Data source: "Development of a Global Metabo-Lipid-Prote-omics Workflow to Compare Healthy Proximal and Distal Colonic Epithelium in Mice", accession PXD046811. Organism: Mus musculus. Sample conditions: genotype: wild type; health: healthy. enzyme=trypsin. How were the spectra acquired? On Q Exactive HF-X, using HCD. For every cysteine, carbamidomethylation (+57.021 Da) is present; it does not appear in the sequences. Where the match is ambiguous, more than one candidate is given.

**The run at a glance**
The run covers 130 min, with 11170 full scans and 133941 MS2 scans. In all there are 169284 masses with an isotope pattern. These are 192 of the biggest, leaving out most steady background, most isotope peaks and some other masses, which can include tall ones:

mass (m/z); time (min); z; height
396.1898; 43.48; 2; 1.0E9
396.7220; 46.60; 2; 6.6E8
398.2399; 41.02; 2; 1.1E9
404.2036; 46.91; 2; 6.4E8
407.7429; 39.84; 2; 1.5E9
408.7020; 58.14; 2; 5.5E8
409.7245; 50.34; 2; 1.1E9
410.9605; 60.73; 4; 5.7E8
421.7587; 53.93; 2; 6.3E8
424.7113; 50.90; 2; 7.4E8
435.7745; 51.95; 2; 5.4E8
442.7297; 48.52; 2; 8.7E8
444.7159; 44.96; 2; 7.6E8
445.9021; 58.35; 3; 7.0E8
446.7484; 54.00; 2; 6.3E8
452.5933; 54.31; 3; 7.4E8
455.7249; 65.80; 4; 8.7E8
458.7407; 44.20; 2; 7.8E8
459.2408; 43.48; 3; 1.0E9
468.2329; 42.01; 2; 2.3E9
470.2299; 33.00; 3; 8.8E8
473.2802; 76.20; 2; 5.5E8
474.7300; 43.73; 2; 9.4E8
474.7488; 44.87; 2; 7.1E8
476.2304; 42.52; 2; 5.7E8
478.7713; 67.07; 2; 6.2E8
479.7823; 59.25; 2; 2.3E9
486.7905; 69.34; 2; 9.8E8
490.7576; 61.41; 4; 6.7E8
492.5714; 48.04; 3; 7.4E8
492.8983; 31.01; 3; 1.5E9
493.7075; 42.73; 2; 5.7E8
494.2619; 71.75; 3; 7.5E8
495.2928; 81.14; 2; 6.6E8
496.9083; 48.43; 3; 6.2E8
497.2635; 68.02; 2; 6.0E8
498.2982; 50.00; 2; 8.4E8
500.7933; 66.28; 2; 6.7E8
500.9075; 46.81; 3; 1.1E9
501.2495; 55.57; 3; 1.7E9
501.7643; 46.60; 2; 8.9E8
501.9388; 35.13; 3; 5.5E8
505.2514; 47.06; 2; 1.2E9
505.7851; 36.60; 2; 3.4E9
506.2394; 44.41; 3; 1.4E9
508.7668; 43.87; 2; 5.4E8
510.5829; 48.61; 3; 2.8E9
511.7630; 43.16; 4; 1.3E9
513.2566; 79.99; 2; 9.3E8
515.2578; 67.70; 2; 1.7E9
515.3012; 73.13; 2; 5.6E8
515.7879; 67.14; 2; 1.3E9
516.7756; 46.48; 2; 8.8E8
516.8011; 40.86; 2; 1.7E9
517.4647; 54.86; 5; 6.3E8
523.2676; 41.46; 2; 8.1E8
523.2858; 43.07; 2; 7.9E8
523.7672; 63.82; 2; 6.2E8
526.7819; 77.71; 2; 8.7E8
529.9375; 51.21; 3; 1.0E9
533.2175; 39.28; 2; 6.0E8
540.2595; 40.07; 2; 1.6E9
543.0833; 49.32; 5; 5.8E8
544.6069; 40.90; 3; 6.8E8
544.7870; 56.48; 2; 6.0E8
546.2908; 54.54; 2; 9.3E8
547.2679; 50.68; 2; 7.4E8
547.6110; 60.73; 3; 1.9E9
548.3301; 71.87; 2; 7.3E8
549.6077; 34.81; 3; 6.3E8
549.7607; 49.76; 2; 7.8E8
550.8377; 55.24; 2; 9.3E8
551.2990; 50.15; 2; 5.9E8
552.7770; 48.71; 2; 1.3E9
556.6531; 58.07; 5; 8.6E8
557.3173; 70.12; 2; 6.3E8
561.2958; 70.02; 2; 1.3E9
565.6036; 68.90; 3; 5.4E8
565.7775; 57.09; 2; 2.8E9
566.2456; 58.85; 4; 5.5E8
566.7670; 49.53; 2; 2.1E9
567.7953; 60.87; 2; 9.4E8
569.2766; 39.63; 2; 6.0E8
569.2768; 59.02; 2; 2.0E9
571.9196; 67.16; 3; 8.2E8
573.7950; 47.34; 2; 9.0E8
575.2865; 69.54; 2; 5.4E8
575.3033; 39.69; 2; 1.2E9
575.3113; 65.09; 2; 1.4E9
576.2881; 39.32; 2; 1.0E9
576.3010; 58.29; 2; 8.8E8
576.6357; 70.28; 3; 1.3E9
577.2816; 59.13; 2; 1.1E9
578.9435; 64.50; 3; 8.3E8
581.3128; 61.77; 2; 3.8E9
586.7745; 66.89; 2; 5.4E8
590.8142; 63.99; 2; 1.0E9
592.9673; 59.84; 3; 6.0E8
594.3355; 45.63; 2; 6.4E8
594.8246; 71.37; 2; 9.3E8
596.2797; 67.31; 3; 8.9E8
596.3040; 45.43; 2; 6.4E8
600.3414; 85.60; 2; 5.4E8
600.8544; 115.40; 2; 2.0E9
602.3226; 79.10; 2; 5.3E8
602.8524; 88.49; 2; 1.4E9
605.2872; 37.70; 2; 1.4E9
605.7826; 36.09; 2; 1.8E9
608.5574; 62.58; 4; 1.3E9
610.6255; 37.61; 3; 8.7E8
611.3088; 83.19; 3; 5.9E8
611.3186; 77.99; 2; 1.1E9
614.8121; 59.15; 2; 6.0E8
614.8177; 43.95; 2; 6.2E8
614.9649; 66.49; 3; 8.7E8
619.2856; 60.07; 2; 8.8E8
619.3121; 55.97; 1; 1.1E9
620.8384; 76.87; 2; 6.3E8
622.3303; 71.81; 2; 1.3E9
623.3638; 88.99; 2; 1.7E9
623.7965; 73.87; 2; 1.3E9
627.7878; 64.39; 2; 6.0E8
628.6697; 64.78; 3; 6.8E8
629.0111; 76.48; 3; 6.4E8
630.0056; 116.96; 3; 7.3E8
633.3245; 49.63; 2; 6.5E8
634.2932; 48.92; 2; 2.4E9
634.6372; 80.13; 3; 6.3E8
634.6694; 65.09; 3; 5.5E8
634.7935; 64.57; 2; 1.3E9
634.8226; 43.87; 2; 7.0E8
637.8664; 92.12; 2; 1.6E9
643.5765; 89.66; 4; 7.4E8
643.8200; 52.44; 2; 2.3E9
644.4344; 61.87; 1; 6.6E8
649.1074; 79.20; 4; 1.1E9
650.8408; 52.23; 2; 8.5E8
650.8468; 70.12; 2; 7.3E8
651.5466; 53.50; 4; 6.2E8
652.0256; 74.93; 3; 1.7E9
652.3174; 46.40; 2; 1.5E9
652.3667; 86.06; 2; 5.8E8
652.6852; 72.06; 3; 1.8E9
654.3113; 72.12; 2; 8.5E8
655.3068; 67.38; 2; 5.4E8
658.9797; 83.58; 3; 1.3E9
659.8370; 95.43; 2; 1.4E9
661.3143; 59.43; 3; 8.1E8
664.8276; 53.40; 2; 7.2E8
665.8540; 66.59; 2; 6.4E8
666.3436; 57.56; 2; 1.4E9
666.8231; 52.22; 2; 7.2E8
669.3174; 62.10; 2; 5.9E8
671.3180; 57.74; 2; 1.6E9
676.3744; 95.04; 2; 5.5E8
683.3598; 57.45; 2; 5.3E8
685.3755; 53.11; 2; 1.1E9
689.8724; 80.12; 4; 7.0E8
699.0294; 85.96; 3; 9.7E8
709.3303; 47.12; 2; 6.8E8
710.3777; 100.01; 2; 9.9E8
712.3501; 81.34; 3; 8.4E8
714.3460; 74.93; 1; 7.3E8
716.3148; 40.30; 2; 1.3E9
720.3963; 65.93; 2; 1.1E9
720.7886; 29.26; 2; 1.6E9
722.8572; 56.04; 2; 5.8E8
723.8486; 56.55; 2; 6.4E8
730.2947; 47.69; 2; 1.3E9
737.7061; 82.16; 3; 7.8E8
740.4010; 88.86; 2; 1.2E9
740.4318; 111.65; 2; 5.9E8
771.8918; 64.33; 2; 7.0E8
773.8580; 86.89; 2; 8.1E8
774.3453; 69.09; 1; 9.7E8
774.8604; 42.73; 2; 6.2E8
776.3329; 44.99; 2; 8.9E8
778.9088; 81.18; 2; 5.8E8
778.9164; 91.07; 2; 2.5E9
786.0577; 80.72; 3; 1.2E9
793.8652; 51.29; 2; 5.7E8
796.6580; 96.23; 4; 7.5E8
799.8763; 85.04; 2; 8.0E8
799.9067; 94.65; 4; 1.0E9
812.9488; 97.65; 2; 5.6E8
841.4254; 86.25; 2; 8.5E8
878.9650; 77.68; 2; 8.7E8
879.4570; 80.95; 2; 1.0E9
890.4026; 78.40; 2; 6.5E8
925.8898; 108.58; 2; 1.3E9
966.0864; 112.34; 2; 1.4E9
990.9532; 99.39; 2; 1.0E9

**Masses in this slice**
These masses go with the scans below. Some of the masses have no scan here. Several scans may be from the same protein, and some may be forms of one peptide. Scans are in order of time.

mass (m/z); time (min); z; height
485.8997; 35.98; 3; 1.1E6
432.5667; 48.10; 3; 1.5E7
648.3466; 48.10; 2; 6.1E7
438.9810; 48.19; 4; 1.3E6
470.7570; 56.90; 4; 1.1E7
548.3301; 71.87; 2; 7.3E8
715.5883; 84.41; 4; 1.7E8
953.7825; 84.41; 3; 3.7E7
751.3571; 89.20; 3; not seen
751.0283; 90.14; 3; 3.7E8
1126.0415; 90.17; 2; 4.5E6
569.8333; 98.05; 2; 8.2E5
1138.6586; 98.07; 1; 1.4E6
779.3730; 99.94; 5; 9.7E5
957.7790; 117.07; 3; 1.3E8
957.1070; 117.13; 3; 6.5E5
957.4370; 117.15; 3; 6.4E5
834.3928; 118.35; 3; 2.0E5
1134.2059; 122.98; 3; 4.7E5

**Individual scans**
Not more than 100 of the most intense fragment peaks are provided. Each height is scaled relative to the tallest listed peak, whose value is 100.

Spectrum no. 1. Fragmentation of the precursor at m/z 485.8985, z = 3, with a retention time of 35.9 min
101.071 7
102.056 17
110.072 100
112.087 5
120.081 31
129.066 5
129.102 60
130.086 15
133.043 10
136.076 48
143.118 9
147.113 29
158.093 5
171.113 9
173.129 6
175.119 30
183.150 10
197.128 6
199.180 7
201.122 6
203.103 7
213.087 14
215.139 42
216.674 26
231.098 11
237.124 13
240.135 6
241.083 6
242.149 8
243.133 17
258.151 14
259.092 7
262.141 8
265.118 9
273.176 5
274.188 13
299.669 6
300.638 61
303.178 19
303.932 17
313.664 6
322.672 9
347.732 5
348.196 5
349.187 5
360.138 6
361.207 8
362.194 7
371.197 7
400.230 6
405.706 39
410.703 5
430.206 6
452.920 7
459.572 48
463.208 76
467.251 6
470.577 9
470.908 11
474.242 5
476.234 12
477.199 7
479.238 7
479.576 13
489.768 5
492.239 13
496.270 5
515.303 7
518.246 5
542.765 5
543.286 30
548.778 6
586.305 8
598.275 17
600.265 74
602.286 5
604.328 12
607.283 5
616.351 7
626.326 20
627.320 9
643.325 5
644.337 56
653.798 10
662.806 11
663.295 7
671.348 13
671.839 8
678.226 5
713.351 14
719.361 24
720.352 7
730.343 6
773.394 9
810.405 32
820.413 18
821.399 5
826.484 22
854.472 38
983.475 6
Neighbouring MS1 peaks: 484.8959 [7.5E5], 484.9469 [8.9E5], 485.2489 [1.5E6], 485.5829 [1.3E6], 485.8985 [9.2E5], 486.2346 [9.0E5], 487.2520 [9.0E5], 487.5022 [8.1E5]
Peptide call: LEETYTN(+0.98)KDVDK (99%)
Fragment annotation:
- 147.113: y1
- 262.141: y2
- 361.207: y3
- 476.234: y4
- 604.328: y5
- 719.361: y6
- 820.413: y7
- 410.703: y7++
- 983.475: y8
- 492.239: y8++
- 542.765: y9++
- 607.283: y10++
- 243.133: b2
- 129.102: y1-H2O
- 130.086: y1-NH3
- 598.275: y10-H2O++
- 662.806: y11-H2O++
- 663.295: y11-NH3++
- 215.139: a2
- 102.056: imm E
- 136.076: imm Y

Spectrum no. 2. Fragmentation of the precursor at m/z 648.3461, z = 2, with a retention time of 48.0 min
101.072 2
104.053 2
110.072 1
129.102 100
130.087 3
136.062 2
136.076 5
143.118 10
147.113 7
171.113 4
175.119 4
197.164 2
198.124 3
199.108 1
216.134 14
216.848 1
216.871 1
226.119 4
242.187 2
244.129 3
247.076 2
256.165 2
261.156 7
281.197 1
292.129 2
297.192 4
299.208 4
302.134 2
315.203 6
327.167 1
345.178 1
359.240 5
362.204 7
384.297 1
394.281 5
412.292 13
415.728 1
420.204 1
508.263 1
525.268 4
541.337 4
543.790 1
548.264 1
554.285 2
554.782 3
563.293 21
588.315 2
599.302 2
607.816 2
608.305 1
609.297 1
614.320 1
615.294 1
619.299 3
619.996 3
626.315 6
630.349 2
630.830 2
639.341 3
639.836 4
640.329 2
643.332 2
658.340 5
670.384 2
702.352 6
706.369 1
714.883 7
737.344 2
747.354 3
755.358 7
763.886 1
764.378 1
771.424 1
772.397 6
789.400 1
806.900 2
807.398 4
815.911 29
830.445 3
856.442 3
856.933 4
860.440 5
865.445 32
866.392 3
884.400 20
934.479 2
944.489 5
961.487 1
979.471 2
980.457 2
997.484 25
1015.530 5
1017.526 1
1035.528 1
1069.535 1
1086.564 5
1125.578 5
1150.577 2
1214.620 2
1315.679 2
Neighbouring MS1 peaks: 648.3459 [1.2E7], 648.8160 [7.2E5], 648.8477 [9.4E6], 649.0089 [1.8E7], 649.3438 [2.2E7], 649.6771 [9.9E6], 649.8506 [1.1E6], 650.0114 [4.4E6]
Peptide call: GLKLEETYTNK (99%)
Fragment annotation:
- 147.113: y1
- 261.156: y2
- 362.204: y3
- 525.268: y4
- 626.315: y5
- 755.358: y6
- 884.400: y7
- 997.484: y8
- 1125.578: y9
- 563.293: y9++
- 171.113: b2
- 299.208: b3
- 412.292: b4
- 541.337: b5
- 670.384: b6
- 771.424: b7
- 1035.528: b9
- 129.102: y1-H2O
- 130.087: y1-NH3
- 244.129: y2-NH3
- 345.178: y3-NH3
- 608.305: y5-H2O
- 737.344: y6-H2O
- 866.392: y7-H2O
- 979.471: y8-H2O
- 980.457: y8-NH3
- 554.285: y9-H2O++
- 554.782: y9-NH3++
- 281.197: b3-H2O
- 394.281: b4-H2O
- 1017.526: b9-H2O
- 143.118: a2
- 384.297: a4
- 639.341: precursor-H2O++
- 639.836: precursor-NH3++
- 136.076: imm Y
Apparently also in the isolation window: SKVSDLTQAANKNNDALR (3+), giving y1 175.119, b2 216.134, b3 315.203, y3 359.240, b6 630.349, y6 702.352, y7 830.445, y8 944.489, y9 1015.530, y10 1086.564, y11 1214.620, y12 1315.679

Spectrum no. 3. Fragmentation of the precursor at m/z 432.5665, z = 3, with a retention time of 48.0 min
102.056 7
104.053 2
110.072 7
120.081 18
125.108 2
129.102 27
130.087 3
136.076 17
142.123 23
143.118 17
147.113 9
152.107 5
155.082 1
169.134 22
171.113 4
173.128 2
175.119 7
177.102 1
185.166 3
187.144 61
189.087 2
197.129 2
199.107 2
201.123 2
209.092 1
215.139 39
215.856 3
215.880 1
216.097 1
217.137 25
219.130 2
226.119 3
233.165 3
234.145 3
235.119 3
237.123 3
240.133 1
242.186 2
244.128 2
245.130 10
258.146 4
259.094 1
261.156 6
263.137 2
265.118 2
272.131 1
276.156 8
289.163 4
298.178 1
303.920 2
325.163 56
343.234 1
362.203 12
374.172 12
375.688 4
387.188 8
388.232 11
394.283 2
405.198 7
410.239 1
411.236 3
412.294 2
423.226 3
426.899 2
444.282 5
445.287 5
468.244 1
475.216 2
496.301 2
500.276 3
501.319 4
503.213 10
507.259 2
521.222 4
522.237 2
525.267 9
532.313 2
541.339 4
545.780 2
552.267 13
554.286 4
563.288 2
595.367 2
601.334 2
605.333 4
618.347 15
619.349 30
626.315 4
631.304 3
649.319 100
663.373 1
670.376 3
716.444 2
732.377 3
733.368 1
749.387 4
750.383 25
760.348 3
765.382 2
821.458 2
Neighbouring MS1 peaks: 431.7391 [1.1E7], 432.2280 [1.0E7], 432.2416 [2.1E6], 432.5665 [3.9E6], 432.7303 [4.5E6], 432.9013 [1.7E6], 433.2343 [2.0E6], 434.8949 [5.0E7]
The same neutral mass as scan 2, at another charge and at about the same time. Recurring here: that scan's b5, b6, y1, y2, y3, y4, y5 and y9++.
Peptide call: GLKLEETYTNK (90%)
Fragment annotation:
- 147.113: y1
- 261.156: y2
- 362.203: y3
- 525.267: y4
- 263.137: y4++
- 626.315: y5
- 563.288: y9++
- 171.113: b2
- 412.294: b4
- 541.339: b5
- 670.376: b6
- 129.102: y1-H2O
- 130.087: y1-NH3
- 244.128: y2-NH3
- 507.259: y4-H2O
- 554.286: y9-H2O++
- 394.283: b4-H2O
- 143.118: a2
- 102.056: imm E
- 136.076: imm Y

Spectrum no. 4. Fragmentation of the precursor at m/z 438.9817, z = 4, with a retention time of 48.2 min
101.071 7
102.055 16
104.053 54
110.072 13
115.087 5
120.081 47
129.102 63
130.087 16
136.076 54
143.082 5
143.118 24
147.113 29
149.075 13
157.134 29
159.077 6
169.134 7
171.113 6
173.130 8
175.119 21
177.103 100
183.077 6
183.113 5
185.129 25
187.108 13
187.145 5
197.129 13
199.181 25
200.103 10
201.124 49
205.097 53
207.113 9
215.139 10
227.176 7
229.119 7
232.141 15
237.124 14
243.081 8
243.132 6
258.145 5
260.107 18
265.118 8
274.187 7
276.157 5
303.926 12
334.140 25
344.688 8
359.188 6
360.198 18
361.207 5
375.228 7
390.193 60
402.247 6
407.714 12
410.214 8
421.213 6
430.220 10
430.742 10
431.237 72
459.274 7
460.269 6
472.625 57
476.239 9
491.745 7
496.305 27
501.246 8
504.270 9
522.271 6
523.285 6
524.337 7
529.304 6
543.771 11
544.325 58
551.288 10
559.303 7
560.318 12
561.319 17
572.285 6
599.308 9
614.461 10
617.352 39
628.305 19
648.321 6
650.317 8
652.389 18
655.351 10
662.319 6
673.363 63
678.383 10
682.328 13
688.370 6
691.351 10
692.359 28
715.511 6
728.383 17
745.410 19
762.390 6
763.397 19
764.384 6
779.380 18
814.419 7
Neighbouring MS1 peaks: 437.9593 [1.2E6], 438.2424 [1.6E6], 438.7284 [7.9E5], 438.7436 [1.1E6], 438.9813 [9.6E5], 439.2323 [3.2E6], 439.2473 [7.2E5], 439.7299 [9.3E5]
Relative to scan 3, this peptide measures about 457.22 Da heavier. The peaks in common include that scan's b2 and y1. Moved by the same mass, divided by the ion's charge: scan 3's y4++ to 491.745 (y8++ here).
Peptide call: GLKLEETYTNKDVDK (90%)
Fragment annotation:
- 147.113: y1
- 361.207: y3
- 476.239: y4
- 410.214: y7++
- 491.745: y8++
- 171.113: b2
- 129.102: y1-H2O
- 130.087: y1-NH3
- 143.118: a2
- 102.055: imm E
- 136.076: imm Y

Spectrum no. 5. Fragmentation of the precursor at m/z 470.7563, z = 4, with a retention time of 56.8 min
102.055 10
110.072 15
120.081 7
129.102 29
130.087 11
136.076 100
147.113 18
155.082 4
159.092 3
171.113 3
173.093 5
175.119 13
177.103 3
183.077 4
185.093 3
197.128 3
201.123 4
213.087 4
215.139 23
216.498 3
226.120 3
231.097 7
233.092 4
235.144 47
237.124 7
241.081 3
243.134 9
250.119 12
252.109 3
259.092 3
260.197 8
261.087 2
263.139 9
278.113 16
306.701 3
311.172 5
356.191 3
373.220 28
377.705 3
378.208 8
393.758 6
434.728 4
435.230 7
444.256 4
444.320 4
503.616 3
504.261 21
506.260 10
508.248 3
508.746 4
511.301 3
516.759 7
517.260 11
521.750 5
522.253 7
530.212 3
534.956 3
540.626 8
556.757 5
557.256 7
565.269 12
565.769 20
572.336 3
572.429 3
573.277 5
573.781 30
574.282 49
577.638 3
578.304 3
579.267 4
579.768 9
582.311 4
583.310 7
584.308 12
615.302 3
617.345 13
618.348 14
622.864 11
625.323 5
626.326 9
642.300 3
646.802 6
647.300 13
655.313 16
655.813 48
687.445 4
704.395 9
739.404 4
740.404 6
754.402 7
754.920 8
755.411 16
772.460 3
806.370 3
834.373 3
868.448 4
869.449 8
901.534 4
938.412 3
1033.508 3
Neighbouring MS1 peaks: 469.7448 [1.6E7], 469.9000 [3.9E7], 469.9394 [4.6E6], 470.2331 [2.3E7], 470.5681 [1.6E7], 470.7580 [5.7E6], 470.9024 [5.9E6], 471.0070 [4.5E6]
Relative to scan 1, this peptide measures about 424.32 Da heavier. The peaks in common include scan 1's b2 and y1. Moved by the same mass, divided by the ion's charge: that scan's y7++ to 622.864 (y11++ here), y8++ to 704.395 (y12++ here), y9++ to 754.920 (y13++ here).
Peptide call: LEETYTNKDVDKALLK (99%)
Fragment annotation:
- 147.113: y1
- 260.197: y2
- 444.320: y4
- 687.445: y6
- 393.758: y7++
- 901.534: y8
- 572.336: y10++
- 622.864: y11++
- 704.395: y12++
- 754.920: y13++
- 503.616: y13+++
- 243.134: b2
- 129.102: y1-H2O
- 130.087: y1-NH3
- 215.139: a2
- 102.055: imm E
- 136.076: imm Y

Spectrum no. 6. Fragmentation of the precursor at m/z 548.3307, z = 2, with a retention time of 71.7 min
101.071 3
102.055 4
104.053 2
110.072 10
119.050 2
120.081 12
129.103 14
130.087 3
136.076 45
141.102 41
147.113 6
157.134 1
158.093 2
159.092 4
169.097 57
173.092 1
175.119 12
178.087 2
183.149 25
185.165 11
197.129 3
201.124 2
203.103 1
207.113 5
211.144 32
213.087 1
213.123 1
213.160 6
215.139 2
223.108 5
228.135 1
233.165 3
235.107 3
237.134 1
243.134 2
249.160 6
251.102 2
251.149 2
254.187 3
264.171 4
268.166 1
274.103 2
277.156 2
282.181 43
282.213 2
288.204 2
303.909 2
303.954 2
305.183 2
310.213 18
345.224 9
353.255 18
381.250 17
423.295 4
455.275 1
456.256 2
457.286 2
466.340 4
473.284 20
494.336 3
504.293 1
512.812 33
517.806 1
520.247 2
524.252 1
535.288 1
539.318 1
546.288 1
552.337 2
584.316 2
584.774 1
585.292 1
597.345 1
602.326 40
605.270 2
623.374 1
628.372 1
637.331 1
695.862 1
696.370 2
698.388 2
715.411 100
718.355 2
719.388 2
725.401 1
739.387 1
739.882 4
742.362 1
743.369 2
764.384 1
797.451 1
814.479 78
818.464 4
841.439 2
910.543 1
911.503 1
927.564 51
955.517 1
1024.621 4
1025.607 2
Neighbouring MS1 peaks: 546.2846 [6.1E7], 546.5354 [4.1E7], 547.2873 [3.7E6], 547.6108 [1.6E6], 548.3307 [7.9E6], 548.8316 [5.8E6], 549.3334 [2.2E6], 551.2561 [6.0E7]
Peptide call: APLVLEQGLR (99%)
Fragment annotation:
- 175.119: y1
- 288.204: y2
- 345.224: y3
- 473.284: y4
- 602.326: y5
- 715.411: y6
- 814.479: y7
- 927.564: y8
- 1024.621: y9
- 512.812: y9++
- 169.097: b2
- 282.181: b3
- 381.250: b4
- 494.336: b5
- 623.374: b6
- 158.093: y1-NH3
- 456.256: y4-NH3
- 584.316: y5-H2O
- 698.388: y6-NH3
- 797.451: y7-NH3
- 910.543: y8-NH3
- 455.275: y8-H2O++
- 264.171: b3-H2O
- 141.102: a2
- 254.187: a3
- 353.255: a4
- 466.340: a5
- 183.149: int(PL-CO)
- 185.165: int(LV-CO)
- 211.144: int(PL)
- 213.160: int(LV)
- 215.139: int(LE-CO)
- 243.134: int(LE)
- 310.213: int(PLV)
- 423.295: int(PLVL)
- 552.337: int(PLVLE)
- 101.071: imm Q
- 102.055: imm E

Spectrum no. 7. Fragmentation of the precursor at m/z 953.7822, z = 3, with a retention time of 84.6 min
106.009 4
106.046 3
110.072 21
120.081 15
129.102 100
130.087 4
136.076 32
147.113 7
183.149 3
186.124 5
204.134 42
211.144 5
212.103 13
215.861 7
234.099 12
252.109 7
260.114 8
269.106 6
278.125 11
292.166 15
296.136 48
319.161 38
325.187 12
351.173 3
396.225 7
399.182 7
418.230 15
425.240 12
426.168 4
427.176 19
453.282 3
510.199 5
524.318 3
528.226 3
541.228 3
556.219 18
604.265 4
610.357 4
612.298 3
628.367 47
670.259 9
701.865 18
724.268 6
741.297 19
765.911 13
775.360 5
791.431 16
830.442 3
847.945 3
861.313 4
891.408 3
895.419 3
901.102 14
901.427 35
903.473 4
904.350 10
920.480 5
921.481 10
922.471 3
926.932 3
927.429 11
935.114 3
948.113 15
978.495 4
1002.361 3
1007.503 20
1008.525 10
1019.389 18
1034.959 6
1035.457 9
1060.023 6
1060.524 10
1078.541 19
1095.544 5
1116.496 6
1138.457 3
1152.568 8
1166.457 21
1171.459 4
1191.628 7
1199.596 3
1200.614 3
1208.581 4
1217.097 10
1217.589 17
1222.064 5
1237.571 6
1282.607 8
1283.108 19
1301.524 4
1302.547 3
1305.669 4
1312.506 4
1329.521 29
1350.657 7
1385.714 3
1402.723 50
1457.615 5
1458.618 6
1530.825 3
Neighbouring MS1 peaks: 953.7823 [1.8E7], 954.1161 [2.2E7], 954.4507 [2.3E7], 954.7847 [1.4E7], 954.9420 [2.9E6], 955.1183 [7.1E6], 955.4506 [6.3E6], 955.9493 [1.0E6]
Peptide call: GTHMENAYDFYKPNLASEYPLVDGK (99%)
Fragment annotation:
- 147.113: y1
- 204.134: y2
- 319.161: y3
- 418.230: y4
- 628.367: y6
- 791.431: y7
- 920.480: y8
- 1007.503: y9
- 1078.541: y10
- 1191.628: y11
- 1305.669: y12
- 1402.723: y13
- 701.865: y13++
- 1530.825: y14
- 765.911: y14++
- 978.495: y17++
- 1060.023: y18++
- 1095.544: y19++
- 1152.568: y20++
- 1217.097: y21++
- 1282.607: y22++
- 296.136: b3
- 427.176: b4
- 556.219: b5
- 670.259: b6
- 741.297: b7
- 1019.389: b9
- 510.199: b9++
- 1166.457: b10
- 1329.521: b11
- 1457.615: b12
- 891.408: b15++
- 1034.959: b18++
- 1116.496: b19++
- 129.102: y1-H2O
- 130.087: y1-NH3
- 186.124: y2-H2O
- 610.357: y6-H2O
- 1060.524: y10-H2O
- 1208.581: y21-NH3++
- 278.125: b3-H2O
- 724.268: b7-NH3
- 1002.361: b9-NH3
- 1312.506: b11-NH3
- 399.182: a4
- 528.226: a5
- 1138.457: a10
- 1301.524: a11
- 948.113: precursor-NH3+++
- 183.149: int(PL-CO)
- 211.144: int(PL)
- 212.103: int(PN)
- 269.106: int(HM)
- 292.166: int(YK)
- 325.187: int(PNL)
- 396.225: int(PNLA)
- 425.240: int(PLVD)
- 426.168: int(YDF)
- 453.282: int(KPNL)
- 612.298: int(PNLASE)
- 110.072: imm H
- 120.081: imm F
- 136.076: imm Y
- 1035.457: b18++ isotope
- 1217.589: y21++ isotope
- 1283.108: y22++ isotope
- 1458.618: b12 isotope

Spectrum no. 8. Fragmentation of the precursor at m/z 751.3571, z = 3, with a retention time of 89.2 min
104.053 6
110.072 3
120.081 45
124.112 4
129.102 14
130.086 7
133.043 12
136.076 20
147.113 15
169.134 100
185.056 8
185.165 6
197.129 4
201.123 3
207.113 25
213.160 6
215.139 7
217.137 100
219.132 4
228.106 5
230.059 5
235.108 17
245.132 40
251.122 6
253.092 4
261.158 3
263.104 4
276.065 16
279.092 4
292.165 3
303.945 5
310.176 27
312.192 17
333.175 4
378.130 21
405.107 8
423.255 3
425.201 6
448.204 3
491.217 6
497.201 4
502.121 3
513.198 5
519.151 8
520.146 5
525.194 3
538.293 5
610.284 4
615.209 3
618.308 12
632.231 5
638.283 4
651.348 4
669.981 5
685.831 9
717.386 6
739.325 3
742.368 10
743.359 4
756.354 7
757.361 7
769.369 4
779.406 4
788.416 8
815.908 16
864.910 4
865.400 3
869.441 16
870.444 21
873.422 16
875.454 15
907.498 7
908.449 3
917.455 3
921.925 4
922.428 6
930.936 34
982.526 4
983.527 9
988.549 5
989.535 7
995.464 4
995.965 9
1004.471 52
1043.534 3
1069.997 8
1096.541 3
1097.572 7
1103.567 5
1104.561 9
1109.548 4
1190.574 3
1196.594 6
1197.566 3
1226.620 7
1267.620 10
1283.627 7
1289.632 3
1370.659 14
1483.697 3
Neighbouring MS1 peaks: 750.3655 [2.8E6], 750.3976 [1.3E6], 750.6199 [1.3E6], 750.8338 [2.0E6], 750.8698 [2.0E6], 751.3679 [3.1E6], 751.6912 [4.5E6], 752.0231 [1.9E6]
Peptide call: LMFN(+0.98)DFLSSSSDKQNNLYK (99%)
Fragment annotation:
- 147.113: y1
- 310.176: y2
- 423.255: y3
- 651.348: y5
- 779.406: y6
- 907.498: y7
- 1196.594: y10
- 1283.627: y11
- 1370.659: y12
- 685.831: y12++
- 742.368: y13++
- 815.908: y14++
- 873.422: y15++
- 930.936: y16++
- 1004.471: y17++
- 669.981: y17+++
- 1069.997: y18++
- 245.132: b2
- 129.102: y1-H2O
- 130.086: y1-NH3
- 292.165: y2-H2O
- 864.910: y15-NH3++
- 921.925: y16-H2O++
- 922.428: y16-NH3++
- 995.464: y17-H2O++
- 995.965: y17-NH3++
- 217.137: a2
- 201.123: int(LS)
- 235.108: int(FN(+0.98)-CO)
- 261.158: int(FL)
- 263.104: int(FN(+0.98))
- 378.130: int(FN(+0.98)D)
- 491.217: int(N(+0.98)DFL)
- 104.053: imm M
- 120.081: imm F
- 136.076: imm Y

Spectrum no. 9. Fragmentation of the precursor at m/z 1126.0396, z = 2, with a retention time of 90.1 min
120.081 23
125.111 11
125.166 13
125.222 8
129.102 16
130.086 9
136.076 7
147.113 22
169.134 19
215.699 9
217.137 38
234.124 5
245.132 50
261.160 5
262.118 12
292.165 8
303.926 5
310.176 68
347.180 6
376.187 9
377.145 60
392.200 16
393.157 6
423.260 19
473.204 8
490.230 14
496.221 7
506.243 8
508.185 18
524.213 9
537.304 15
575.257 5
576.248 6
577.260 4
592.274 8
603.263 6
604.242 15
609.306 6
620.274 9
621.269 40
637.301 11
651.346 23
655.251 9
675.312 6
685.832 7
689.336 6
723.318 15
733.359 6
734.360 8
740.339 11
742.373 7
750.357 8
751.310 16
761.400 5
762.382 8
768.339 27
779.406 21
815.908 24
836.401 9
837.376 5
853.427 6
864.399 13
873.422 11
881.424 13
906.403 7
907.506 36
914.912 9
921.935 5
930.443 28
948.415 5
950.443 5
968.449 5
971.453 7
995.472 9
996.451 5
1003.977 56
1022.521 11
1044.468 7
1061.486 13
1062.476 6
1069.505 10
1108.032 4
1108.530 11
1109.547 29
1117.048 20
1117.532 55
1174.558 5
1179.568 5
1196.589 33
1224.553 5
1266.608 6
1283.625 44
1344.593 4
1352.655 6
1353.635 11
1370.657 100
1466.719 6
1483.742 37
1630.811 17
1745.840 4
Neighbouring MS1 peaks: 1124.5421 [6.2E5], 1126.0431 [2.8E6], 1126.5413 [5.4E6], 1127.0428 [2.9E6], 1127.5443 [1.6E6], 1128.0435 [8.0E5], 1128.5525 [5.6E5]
Relative to scan 8, the neutral mass is about 0.98 Da lighter. Recurring here: that scan's y7, y10, y11, y12, y12++, y13++, y14++ and y15++. Shifted by that mass, divided by the ion's charge: scan 8's y16++ to 930.443, y17++ to 1003.977, y18++ to 1069.505.
Peptide call: LMFNDFLSSSSDKQNNLYK (99%)
Fragment annotation:
- 147.113: y1
- 310.176: y2
- 423.260: y3
- 537.304: y4
- 651.346: y5
- 779.406: y6
- 907.506: y7
- 1022.521: y8
- 1196.589: y10
- 1283.625: y11
- 1370.657: y12
- 685.832: y12++
- 1483.742: y13
- 742.373: y13++
- 1630.811: y14
- 815.908: y14++
- 1745.840: y15
- 873.422: y15++
- 930.443: y16++
- 1003.977: y17++
- 1069.505: y18++
- 245.132: b2
- 392.200: b3
- 506.243: b4
- 621.269: b5
- 768.339: b6
- 881.424: b7
- 968.449: b8
- 914.912: b16++
- 971.453: b17++
- 129.102: y1-H2O
- 130.086: y1-NH3
- 292.165: y2-H2O
- 762.382: y6-NH3
- 1179.568: y10-NH3
- 1266.608: y11-NH3
- 1352.655: y12-H2O
- 1353.635: y12-NH3
- 1466.719: y13-NH3
- 921.935: y16-NH3++
- 995.472: y17-NH3++
- 603.263: b5-H2O
- 604.242: b5-NH3
- 751.310: b6-NH3
- 864.399: b7-NH3
- 950.443: b8-H2O
- 906.403: b16-NH3++
- 1044.468: b18-NH3++
- 217.137: a2
- 740.339: a6
- 853.427: a7
- 1117.532: precursor-NH3++
- 234.124: int(FN-CO)
- 261.160: int(FL)
- 262.118: int(FN)
- 376.187: int(DFL)
- 377.145: int(FND)
- 393.157: int(MFN)
- 490.230: int(NDFL)
- 508.185: int(MFND)
- 524.213: int(FNDF)
- 120.081: imm F
- 136.076: imm Y

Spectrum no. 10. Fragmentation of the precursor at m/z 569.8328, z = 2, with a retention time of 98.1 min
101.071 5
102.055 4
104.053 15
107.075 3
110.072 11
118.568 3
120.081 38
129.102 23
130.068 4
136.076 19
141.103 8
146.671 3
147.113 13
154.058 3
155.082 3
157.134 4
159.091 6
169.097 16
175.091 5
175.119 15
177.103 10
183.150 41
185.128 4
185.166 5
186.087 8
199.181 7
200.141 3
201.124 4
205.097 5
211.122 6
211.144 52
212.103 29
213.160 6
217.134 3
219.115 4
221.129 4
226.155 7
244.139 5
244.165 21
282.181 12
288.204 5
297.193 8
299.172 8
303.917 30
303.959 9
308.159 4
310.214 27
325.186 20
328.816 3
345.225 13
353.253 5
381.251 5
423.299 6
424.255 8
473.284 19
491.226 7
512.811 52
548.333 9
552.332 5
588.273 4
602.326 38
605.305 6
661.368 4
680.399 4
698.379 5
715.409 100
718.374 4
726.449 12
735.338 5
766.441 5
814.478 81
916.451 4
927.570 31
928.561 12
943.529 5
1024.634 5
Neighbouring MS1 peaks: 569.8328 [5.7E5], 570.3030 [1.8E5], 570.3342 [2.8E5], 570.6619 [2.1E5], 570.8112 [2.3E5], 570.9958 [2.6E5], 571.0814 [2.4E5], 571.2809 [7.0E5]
Against scan 6, this peptide measures about 43.00 Da heavier. Shared peaks include that scan's y2, y3, y4, y5, y6, y7, y8 and y9++. Shifted by that mass: that scan's b2 to 212.103, b3 to 325.186, b4 to 424.255.
Peptide call: (+43.01)-APLVLEQGLR (85%); other (15%)
Fragment annotation:
- 175.119: y1
- 288.204: y2
- 345.225: y3
- 473.284: y4
- 602.326: y5
- 715.409: y6
- 814.478: y7
- 927.570: y8
- 512.811: y9++
- 212.103: b2
- 325.186: b3
- 424.255: b4
- 698.379: y6-NH3
- 297.193: a3
- 183.150: int(PL-CO)
- 185.166: int(LV-CO)
- 186.087: int(QG)
- 211.144: int(PL)
- 213.160: int(LV)
- 299.172: int(QGL)
- 310.214: int(PLV)
- 423.299: int(PLVL)
- 680.399: int(PLVLEQ)
- 101.071: imm Q
- 102.055: imm E

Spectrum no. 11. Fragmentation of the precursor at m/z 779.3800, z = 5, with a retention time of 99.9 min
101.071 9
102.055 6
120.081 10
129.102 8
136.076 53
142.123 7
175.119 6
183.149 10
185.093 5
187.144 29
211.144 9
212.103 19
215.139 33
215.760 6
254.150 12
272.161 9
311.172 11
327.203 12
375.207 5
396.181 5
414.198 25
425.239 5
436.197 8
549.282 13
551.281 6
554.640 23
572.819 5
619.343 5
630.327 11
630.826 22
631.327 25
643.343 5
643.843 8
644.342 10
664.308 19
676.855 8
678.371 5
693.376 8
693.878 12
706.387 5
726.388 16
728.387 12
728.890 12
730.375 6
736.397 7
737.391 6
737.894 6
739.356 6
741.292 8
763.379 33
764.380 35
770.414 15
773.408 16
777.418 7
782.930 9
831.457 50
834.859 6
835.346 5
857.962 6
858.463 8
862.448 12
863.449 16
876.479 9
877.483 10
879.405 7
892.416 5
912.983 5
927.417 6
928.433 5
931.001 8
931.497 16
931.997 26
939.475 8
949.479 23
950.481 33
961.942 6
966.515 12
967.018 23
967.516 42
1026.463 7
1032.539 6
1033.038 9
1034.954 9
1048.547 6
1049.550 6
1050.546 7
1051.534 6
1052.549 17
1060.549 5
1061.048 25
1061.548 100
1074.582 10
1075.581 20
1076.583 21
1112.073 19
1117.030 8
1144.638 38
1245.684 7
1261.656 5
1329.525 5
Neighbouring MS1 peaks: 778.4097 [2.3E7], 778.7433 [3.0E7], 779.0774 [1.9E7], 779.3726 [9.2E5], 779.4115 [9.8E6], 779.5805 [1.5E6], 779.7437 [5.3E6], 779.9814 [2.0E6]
Relative to scan 7, the neutral mass is about 1033.54 Da heavier. Recurring here: that scan's b7, b11 and b18++.
Peptide call: GTHMENAYDFYKPNLASEYPLVDGKLSIQCYLR (90%)
Fragment annotation:
- 175.119: y1
- 739.356: y5
- 939.475: y7
- 1052.549: y8
- 619.343: y10++
- 676.855: y11++
- 726.388: y12++
- 782.930: y13++
- 831.457: y14++
- 554.640: y14+++
- 912.983: y15++
- 1051.534: y26+++
- 741.292: b7
- 1329.525: b11
- 834.859: b14++
- 1034.954: b18++
- 101.071: imm Q
- 102.055: imm E
- 120.081: imm F
- 136.076: imm Y
Apparently also in the isolation window: LTGMAFRVPTPNVSVVDLTCR (3+), giving b2 215.139, b3 272.161, y3 436.197, y4 549.282, y5 664.308, y6 763.379, y7 862.448, b8 876.479, y8 949.479, y9 1048.547, b10 1074.582

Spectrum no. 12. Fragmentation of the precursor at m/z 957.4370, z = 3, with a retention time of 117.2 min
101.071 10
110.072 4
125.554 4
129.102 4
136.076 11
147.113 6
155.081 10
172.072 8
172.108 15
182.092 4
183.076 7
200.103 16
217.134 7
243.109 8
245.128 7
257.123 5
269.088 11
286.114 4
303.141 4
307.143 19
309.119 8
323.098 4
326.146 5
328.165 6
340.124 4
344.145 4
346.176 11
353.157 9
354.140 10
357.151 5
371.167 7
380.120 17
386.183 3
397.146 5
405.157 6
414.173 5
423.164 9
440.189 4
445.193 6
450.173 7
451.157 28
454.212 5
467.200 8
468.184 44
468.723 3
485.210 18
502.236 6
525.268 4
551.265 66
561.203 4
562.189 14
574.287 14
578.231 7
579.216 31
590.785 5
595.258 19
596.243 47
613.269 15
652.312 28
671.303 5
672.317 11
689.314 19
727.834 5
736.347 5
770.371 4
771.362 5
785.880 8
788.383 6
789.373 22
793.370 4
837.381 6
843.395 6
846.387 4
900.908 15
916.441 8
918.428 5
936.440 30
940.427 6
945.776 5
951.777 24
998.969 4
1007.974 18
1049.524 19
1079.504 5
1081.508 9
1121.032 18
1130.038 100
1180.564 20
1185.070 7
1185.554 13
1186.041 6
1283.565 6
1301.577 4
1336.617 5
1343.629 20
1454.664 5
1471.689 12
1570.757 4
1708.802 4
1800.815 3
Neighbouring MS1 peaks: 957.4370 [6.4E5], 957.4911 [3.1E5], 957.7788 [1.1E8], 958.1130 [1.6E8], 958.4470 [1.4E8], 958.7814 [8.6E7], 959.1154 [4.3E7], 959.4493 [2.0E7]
Peptide call: (-17.03)-QAGNNQP(+15.99)FTLDDVQYMIFHTPFCK (99%)
Fragment annotation:
- 147.113: y1
- 307.143: y2
- 454.212: y3
- 551.265: y4
- 652.312: y5
- 789.373: y6
- 936.440: y7
- 468.723: y7++
- 1049.524: y8
- 525.268: y8++
- 1180.564: y9
- 590.785: y9++
- 1343.629: y10
- 672.317: y10++
- 1471.689: y11
- 736.347: y11++
- 1570.757: y12
- 785.880: y12++
- 843.395: y13++
- 1800.815: y14
- 900.908: y14++
- 1007.974: y16++
- 1081.508: y17++
- 183.076: b2
- 354.140: b4
- 468.184: b5
- 596.243: b6
- 129.102: y1-H2O
- 771.362: y6-H2O
- 386.183: y6-H2O++
- 918.428: y7-H2O
- 1454.664: y11-NH3
- 727.834: y11-NH3++
- 998.969: y16-H2O++
- 450.173: b5-H2O
- 451.157: b5-NH3
- 578.231: b6-H2O
- 579.216: b6-NH3
- 155.081: a2
- 326.146: a4
- 440.189: a5
- 172.072: int(GN)
- 217.134: int(PF-CO)
- 243.109: int(NQ)
- 245.128: int(PF)
- 286.114: int(GNN)
- 328.165: int(TPF-H2O)
- 344.145: int(LDD)
- 346.176: int(TPF)
- 357.151: int(NNQ)
- 405.157: int(PFC)
- 414.173: int(GNNQ)
- 445.193: int(TLDD)
- 101.071: imm Q
- 110.072: imm H
- 136.076: imm Y

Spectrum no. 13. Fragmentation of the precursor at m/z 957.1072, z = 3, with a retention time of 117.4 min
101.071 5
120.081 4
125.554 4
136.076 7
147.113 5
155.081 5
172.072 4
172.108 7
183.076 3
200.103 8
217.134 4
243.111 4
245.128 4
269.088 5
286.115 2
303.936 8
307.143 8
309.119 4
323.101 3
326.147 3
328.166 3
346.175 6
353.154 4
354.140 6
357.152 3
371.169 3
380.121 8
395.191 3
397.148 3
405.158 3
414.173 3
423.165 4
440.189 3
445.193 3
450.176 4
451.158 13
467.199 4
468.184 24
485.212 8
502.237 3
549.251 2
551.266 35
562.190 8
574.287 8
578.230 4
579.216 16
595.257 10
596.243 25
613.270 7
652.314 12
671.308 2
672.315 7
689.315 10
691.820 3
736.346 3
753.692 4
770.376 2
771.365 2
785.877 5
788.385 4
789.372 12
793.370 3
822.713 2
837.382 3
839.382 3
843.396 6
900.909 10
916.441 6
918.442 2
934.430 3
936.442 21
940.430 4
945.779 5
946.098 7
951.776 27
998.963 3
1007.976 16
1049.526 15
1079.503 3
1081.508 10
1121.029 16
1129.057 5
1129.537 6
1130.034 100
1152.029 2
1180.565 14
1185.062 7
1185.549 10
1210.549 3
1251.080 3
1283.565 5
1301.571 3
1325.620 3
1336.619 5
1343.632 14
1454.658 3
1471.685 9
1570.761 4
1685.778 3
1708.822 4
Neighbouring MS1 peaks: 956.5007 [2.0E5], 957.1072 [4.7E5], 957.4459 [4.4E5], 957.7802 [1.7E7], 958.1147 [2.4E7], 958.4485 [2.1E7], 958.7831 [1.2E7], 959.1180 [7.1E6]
Relative to scan 12, the neutral mass is about 0.99 Da lighter. The peaks in common include scan 12's y10, y10++, y11, y11++, y12, y12++, y13++ and y14++.
Peptide call: QAGNNQP(+15.99)FT(-18.01)LDDVQYMIFHTPFCK (90%)
Fragment annotation:
- 147.113: y1
- 307.143: y2
- 551.266: y4
- 652.314: y5
- 789.372: y6
- 395.191: y6++
- 936.442: y7
- 1049.526: y8
- 1180.565: y9
- 1343.632: y10
- 672.315: y10++
- 1471.685: y11
- 736.346: y11++
- 1570.761: y12
- 785.877: y12++
- 1685.778: y13
- 843.396: y13++
- 900.909: y14++
- 998.963: y16++
- 200.103: b2
- 371.169: b4
- 485.212: b5
- 613.270: b6
- 771.365: y6-H2O
- 1325.620: y10-H2O
- 1454.658: y11-NH3
- 183.076: b2-NH3
- 353.154: b4-H2O
- 354.140: b4-NH3
- 467.199: b5-H2O
- 468.184: b5-NH3
- 595.257: b6-H2O
- 596.243: b6-NH3
- 101.071: a1
- 172.108: a2
- 172.072: int(GN)
- 217.134: int(PF-CO)
- 243.111: int(NQ)
- 245.128: int(PF)
- 286.115: int(GNN)
- 328.166: int(TPF-H2O)
- 346.175: int(TPF)
- 357.152: int(NNQ)
- 405.158: int(PFC)
- 414.173: int(GNNQ)
- 120.081: imm F
- 136.076: imm Y

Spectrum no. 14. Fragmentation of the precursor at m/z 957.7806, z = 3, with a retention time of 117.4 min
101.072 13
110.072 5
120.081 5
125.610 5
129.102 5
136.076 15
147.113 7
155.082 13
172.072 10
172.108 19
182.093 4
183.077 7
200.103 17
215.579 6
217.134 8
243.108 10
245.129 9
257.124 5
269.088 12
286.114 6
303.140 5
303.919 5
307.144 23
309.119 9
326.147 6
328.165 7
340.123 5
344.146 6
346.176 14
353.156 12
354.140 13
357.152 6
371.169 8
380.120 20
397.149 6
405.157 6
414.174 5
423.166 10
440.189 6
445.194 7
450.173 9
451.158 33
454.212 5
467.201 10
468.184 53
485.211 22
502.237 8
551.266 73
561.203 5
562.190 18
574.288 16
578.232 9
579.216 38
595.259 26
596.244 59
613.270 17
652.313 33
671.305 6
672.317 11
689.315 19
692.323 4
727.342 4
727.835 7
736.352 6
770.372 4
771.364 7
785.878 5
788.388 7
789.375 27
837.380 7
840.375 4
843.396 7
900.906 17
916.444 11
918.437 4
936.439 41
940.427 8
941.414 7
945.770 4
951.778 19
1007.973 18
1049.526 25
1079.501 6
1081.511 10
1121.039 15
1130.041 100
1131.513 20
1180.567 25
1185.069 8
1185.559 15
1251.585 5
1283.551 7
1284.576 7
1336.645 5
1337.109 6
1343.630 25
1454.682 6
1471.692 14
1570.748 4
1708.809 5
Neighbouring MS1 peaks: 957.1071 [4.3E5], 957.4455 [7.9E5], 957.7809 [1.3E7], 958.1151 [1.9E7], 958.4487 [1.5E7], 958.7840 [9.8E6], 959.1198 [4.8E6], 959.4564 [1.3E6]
Relative to scan 12, the neutral mass is about 1.03 Da heavier. Recurring here: that scan's y11, y11++, y12, y12++, y13++, y14++, y16++ and y17++.
Peptide call: QAGNNQPFTLDDVQYMIFHTPFCK (99%)
Fragment annotation:
- 147.113: y1
- 307.144: y2
- 454.212: y3
- 551.266: y4
- 652.313: y5
- 789.375: y6
- 936.439: y7
- 1049.526: y8
- 1180.567: y9
- 1343.630: y10
- 672.317: y10++
- 1471.692: y11
- 736.352: y11++
- 1570.748: y12
- 785.878: y12++
- 843.396: y13++
- 900.906: y14++
- 1007.973: y16++
- 1081.511: y17++
- 1130.041: y18++
- 200.103: b2
- 257.124: b3
- 371.169: b4
- 485.211: b5
- 613.270: b6
- 129.102: y1-H2O
- 771.364: y6-H2O
- 918.437: y7-H2O
- 727.342: y11-H2O++
- 727.835: y11-NH3++
- 1121.039: y18-H2O++
- 1185.069: y19-H2O++
- 1185.559: y19-NH3++
- 182.093: b2-H2O
- 183.077: b2-NH3
- 353.156: b4-H2O
- 354.140: b4-NH3
- 467.201: b5-H2O
- 468.184: b5-NH3
- 595.259: b6-H2O
- 596.244: b6-NH3
- 840.375: b8-NH3
- 940.427: b9-H2O
- 941.414: b9-NH3
- 101.072: a1
- 172.108: a2
- 951.778: precursor-H2O+++
- 172.072: int(GN)
- 217.134: int(PF-CO)
- 243.108: int(NQ)
- 245.129: int(PF)
- 286.114: int(GNN)
- 328.165: int(PFT-H2O)
- 344.146: int(LDD)
- 346.176: int(PFT)
- 357.152: int(NNQ)
- 405.157: int(PFC)
- 414.174: int(GNNQ)
- 445.194: int(TLDD)
- 574.288: int(PFTLD)
- 689.315: int(PFTLDD)
- 110.072: imm H
- 120.081: imm F
- 136.076: imm Y

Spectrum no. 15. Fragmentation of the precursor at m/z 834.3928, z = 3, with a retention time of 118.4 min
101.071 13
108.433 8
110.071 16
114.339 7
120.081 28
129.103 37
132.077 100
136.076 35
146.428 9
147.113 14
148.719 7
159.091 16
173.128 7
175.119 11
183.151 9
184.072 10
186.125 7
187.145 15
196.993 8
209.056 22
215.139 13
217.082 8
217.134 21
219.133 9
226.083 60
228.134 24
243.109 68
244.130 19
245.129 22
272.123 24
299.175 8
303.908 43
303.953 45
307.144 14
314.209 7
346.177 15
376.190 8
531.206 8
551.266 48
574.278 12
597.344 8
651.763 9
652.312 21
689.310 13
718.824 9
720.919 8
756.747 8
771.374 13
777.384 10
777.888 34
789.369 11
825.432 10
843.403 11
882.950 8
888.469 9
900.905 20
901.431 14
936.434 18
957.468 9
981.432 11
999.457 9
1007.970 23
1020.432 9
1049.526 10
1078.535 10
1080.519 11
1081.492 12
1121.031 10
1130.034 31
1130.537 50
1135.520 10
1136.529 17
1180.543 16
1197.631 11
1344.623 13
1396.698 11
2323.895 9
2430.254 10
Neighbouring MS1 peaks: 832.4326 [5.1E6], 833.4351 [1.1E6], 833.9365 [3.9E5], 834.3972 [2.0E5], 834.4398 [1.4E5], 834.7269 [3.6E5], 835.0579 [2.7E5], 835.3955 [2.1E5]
Compared with scan 14, the neutral mass is about 370.16 Da lighter. The peaks in common include that scan's y6, y7, y8, y13++, y14++, y16++, y17++ and y18++. Moved by the same mass: that scan's b6 to 243.109 (b2 here).
Peptide call: NQPFTLDDVQYMIFHTPFCK (99%)
Fragment annotation:
- 147.113: y1
- 307.144: y2
- 551.266: y4
- 652.312: y5
- 789.369: y6
- 936.434: y7
- 1049.526: y8
- 843.403: y13++
- 900.905: y14++
- 1007.970: y16++
- 1081.492: y17++
- 1130.034: y18++
- 243.109: b2
- 129.103: y1-H2O
- 999.457: y16-NH3++
- 1121.031: y18-H2O++
- 226.083: b2-NH3
- 346.177: int(PFT)
- 689.310: int(PFTLDD)
- 101.071: imm Q
- 110.071: imm H
- 120.081: imm F
- 136.076: imm Y
- 1130.537: y18++ isotope

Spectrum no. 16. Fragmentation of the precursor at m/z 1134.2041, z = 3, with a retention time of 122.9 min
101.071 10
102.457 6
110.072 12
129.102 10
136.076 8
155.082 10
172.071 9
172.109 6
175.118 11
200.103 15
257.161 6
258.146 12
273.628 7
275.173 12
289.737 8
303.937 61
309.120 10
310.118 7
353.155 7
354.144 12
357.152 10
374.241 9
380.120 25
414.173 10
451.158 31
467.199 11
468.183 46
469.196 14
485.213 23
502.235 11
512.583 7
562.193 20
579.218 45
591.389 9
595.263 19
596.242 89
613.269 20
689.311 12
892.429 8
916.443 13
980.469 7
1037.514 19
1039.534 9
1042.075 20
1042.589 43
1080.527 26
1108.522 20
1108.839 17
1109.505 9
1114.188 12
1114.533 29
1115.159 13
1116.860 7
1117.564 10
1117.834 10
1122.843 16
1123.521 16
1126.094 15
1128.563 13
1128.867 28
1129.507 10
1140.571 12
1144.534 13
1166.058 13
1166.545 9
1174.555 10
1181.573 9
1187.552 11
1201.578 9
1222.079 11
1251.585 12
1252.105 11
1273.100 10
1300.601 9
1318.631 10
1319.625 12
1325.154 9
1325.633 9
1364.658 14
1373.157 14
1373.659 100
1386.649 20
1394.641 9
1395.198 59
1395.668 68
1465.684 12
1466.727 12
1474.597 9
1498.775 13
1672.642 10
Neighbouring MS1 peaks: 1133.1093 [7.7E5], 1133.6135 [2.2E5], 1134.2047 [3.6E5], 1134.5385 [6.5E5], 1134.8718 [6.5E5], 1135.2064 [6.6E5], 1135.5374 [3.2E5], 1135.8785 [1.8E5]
Peptide call: QAGNNQPFTLDDVQYMIFHTPFCK(+43.01)MVQK (40%); other (60%)
Fragment annotation:
- 275.173: y2
- 374.241: y3
- 1080.527: y8
- 1181.573: y9
- 1318.631: y10
- 1465.684: y11
- 1222.079: y19++
- 1394.641: y22++
- 200.103: b2
- 485.213: b5
- 613.269: b6
- 129.102: y1-H2O
- 257.161: y2-H2O
- 258.146: y2-NH3
- 353.155: b4-H2O
- 354.144: b4-NH3
- 467.199: b5-H2O
- 468.183: b5-NH3
- 595.263: b6-H2O
- 596.242: b6-NH3
- 101.071: a1
- 172.109: a2
- 357.152: int(NNQ)
- 414.173: int(GNNQ)
- 689.311: int(PFTLDD)
- 110.072: imm H
- 136.076: imm Y
- 1319.625: y10 isotope

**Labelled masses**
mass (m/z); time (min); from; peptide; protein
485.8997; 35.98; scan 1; LEETYTN(+0.98)KDVDK; Hmgcs2
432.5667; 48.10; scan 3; GLKLEETYTNK; Hmgcs2
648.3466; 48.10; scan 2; GLKLEETYTNK; Hmgcs2
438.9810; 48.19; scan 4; GLKLEETYTNKDVDK; Hmgcs2
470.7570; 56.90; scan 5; LEETYTNKDVDKALLK; Hmgcs2
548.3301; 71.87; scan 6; APLVLEQGLR; Hmgcs2
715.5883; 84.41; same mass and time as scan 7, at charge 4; GTHMENAYDFYKPNLASEYPLVDGK; Hmgcs2
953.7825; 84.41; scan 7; GTHMENAYDFYKPNLASEYPLVDGK; Hmgcs2
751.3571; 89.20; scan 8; LMFN(+0.98)DFLSSSSDKQNNLYK; Hmgcs2
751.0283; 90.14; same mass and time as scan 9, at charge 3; LMFNDFLSSSSDKQNNLYK; Hmgcs2
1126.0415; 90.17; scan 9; LMFNDFLSSSSDKQNNLYK; Hmgcs2
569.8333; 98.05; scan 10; (+43.01)-APLVLEQGLR; Hmgcs2
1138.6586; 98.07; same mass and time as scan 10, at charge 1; (+43.01)-APLVLEQGLR; Hmgcs2
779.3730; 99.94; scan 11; GTHMENAYDFYKPNLASEYPLVDGKLSIQCYLR; Hmgcs2
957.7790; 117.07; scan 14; QAGNNQPFTLDDVQYMIFHTPFCK; Hmgcs2
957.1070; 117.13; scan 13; QAGNNQP(+15.99)FT(-18.01)LDDVQYMIFHTPFCK; Hmgcs2
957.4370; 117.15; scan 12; (-17.03)-QAGNNQP(+15.99)FTLDDVQYMIFHTPFCK; Hmgcs2
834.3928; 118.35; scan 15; NQPFTLDDVQYMIFHTPFCK; Hmgcs2
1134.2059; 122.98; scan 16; QAGNNQPFTLDDVQYMIFHTPFCK(+43.01)MVQK (only a guess); Hmgcs2, if the peptide is right

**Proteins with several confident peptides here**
- Scans 1, 2, 3, 4, 5, 6, 7, 8, 9, 10, 11, 12, 13, 14 and 15: 10 peptides of Hydroxymethylglutaryl-CoA synthase, mitochondrial (Hmgcs2, P54869). These scans cover residues 222-264, 283-306, 315-333 and 340-358 of its 508 residues. Scan 16 may belong here too.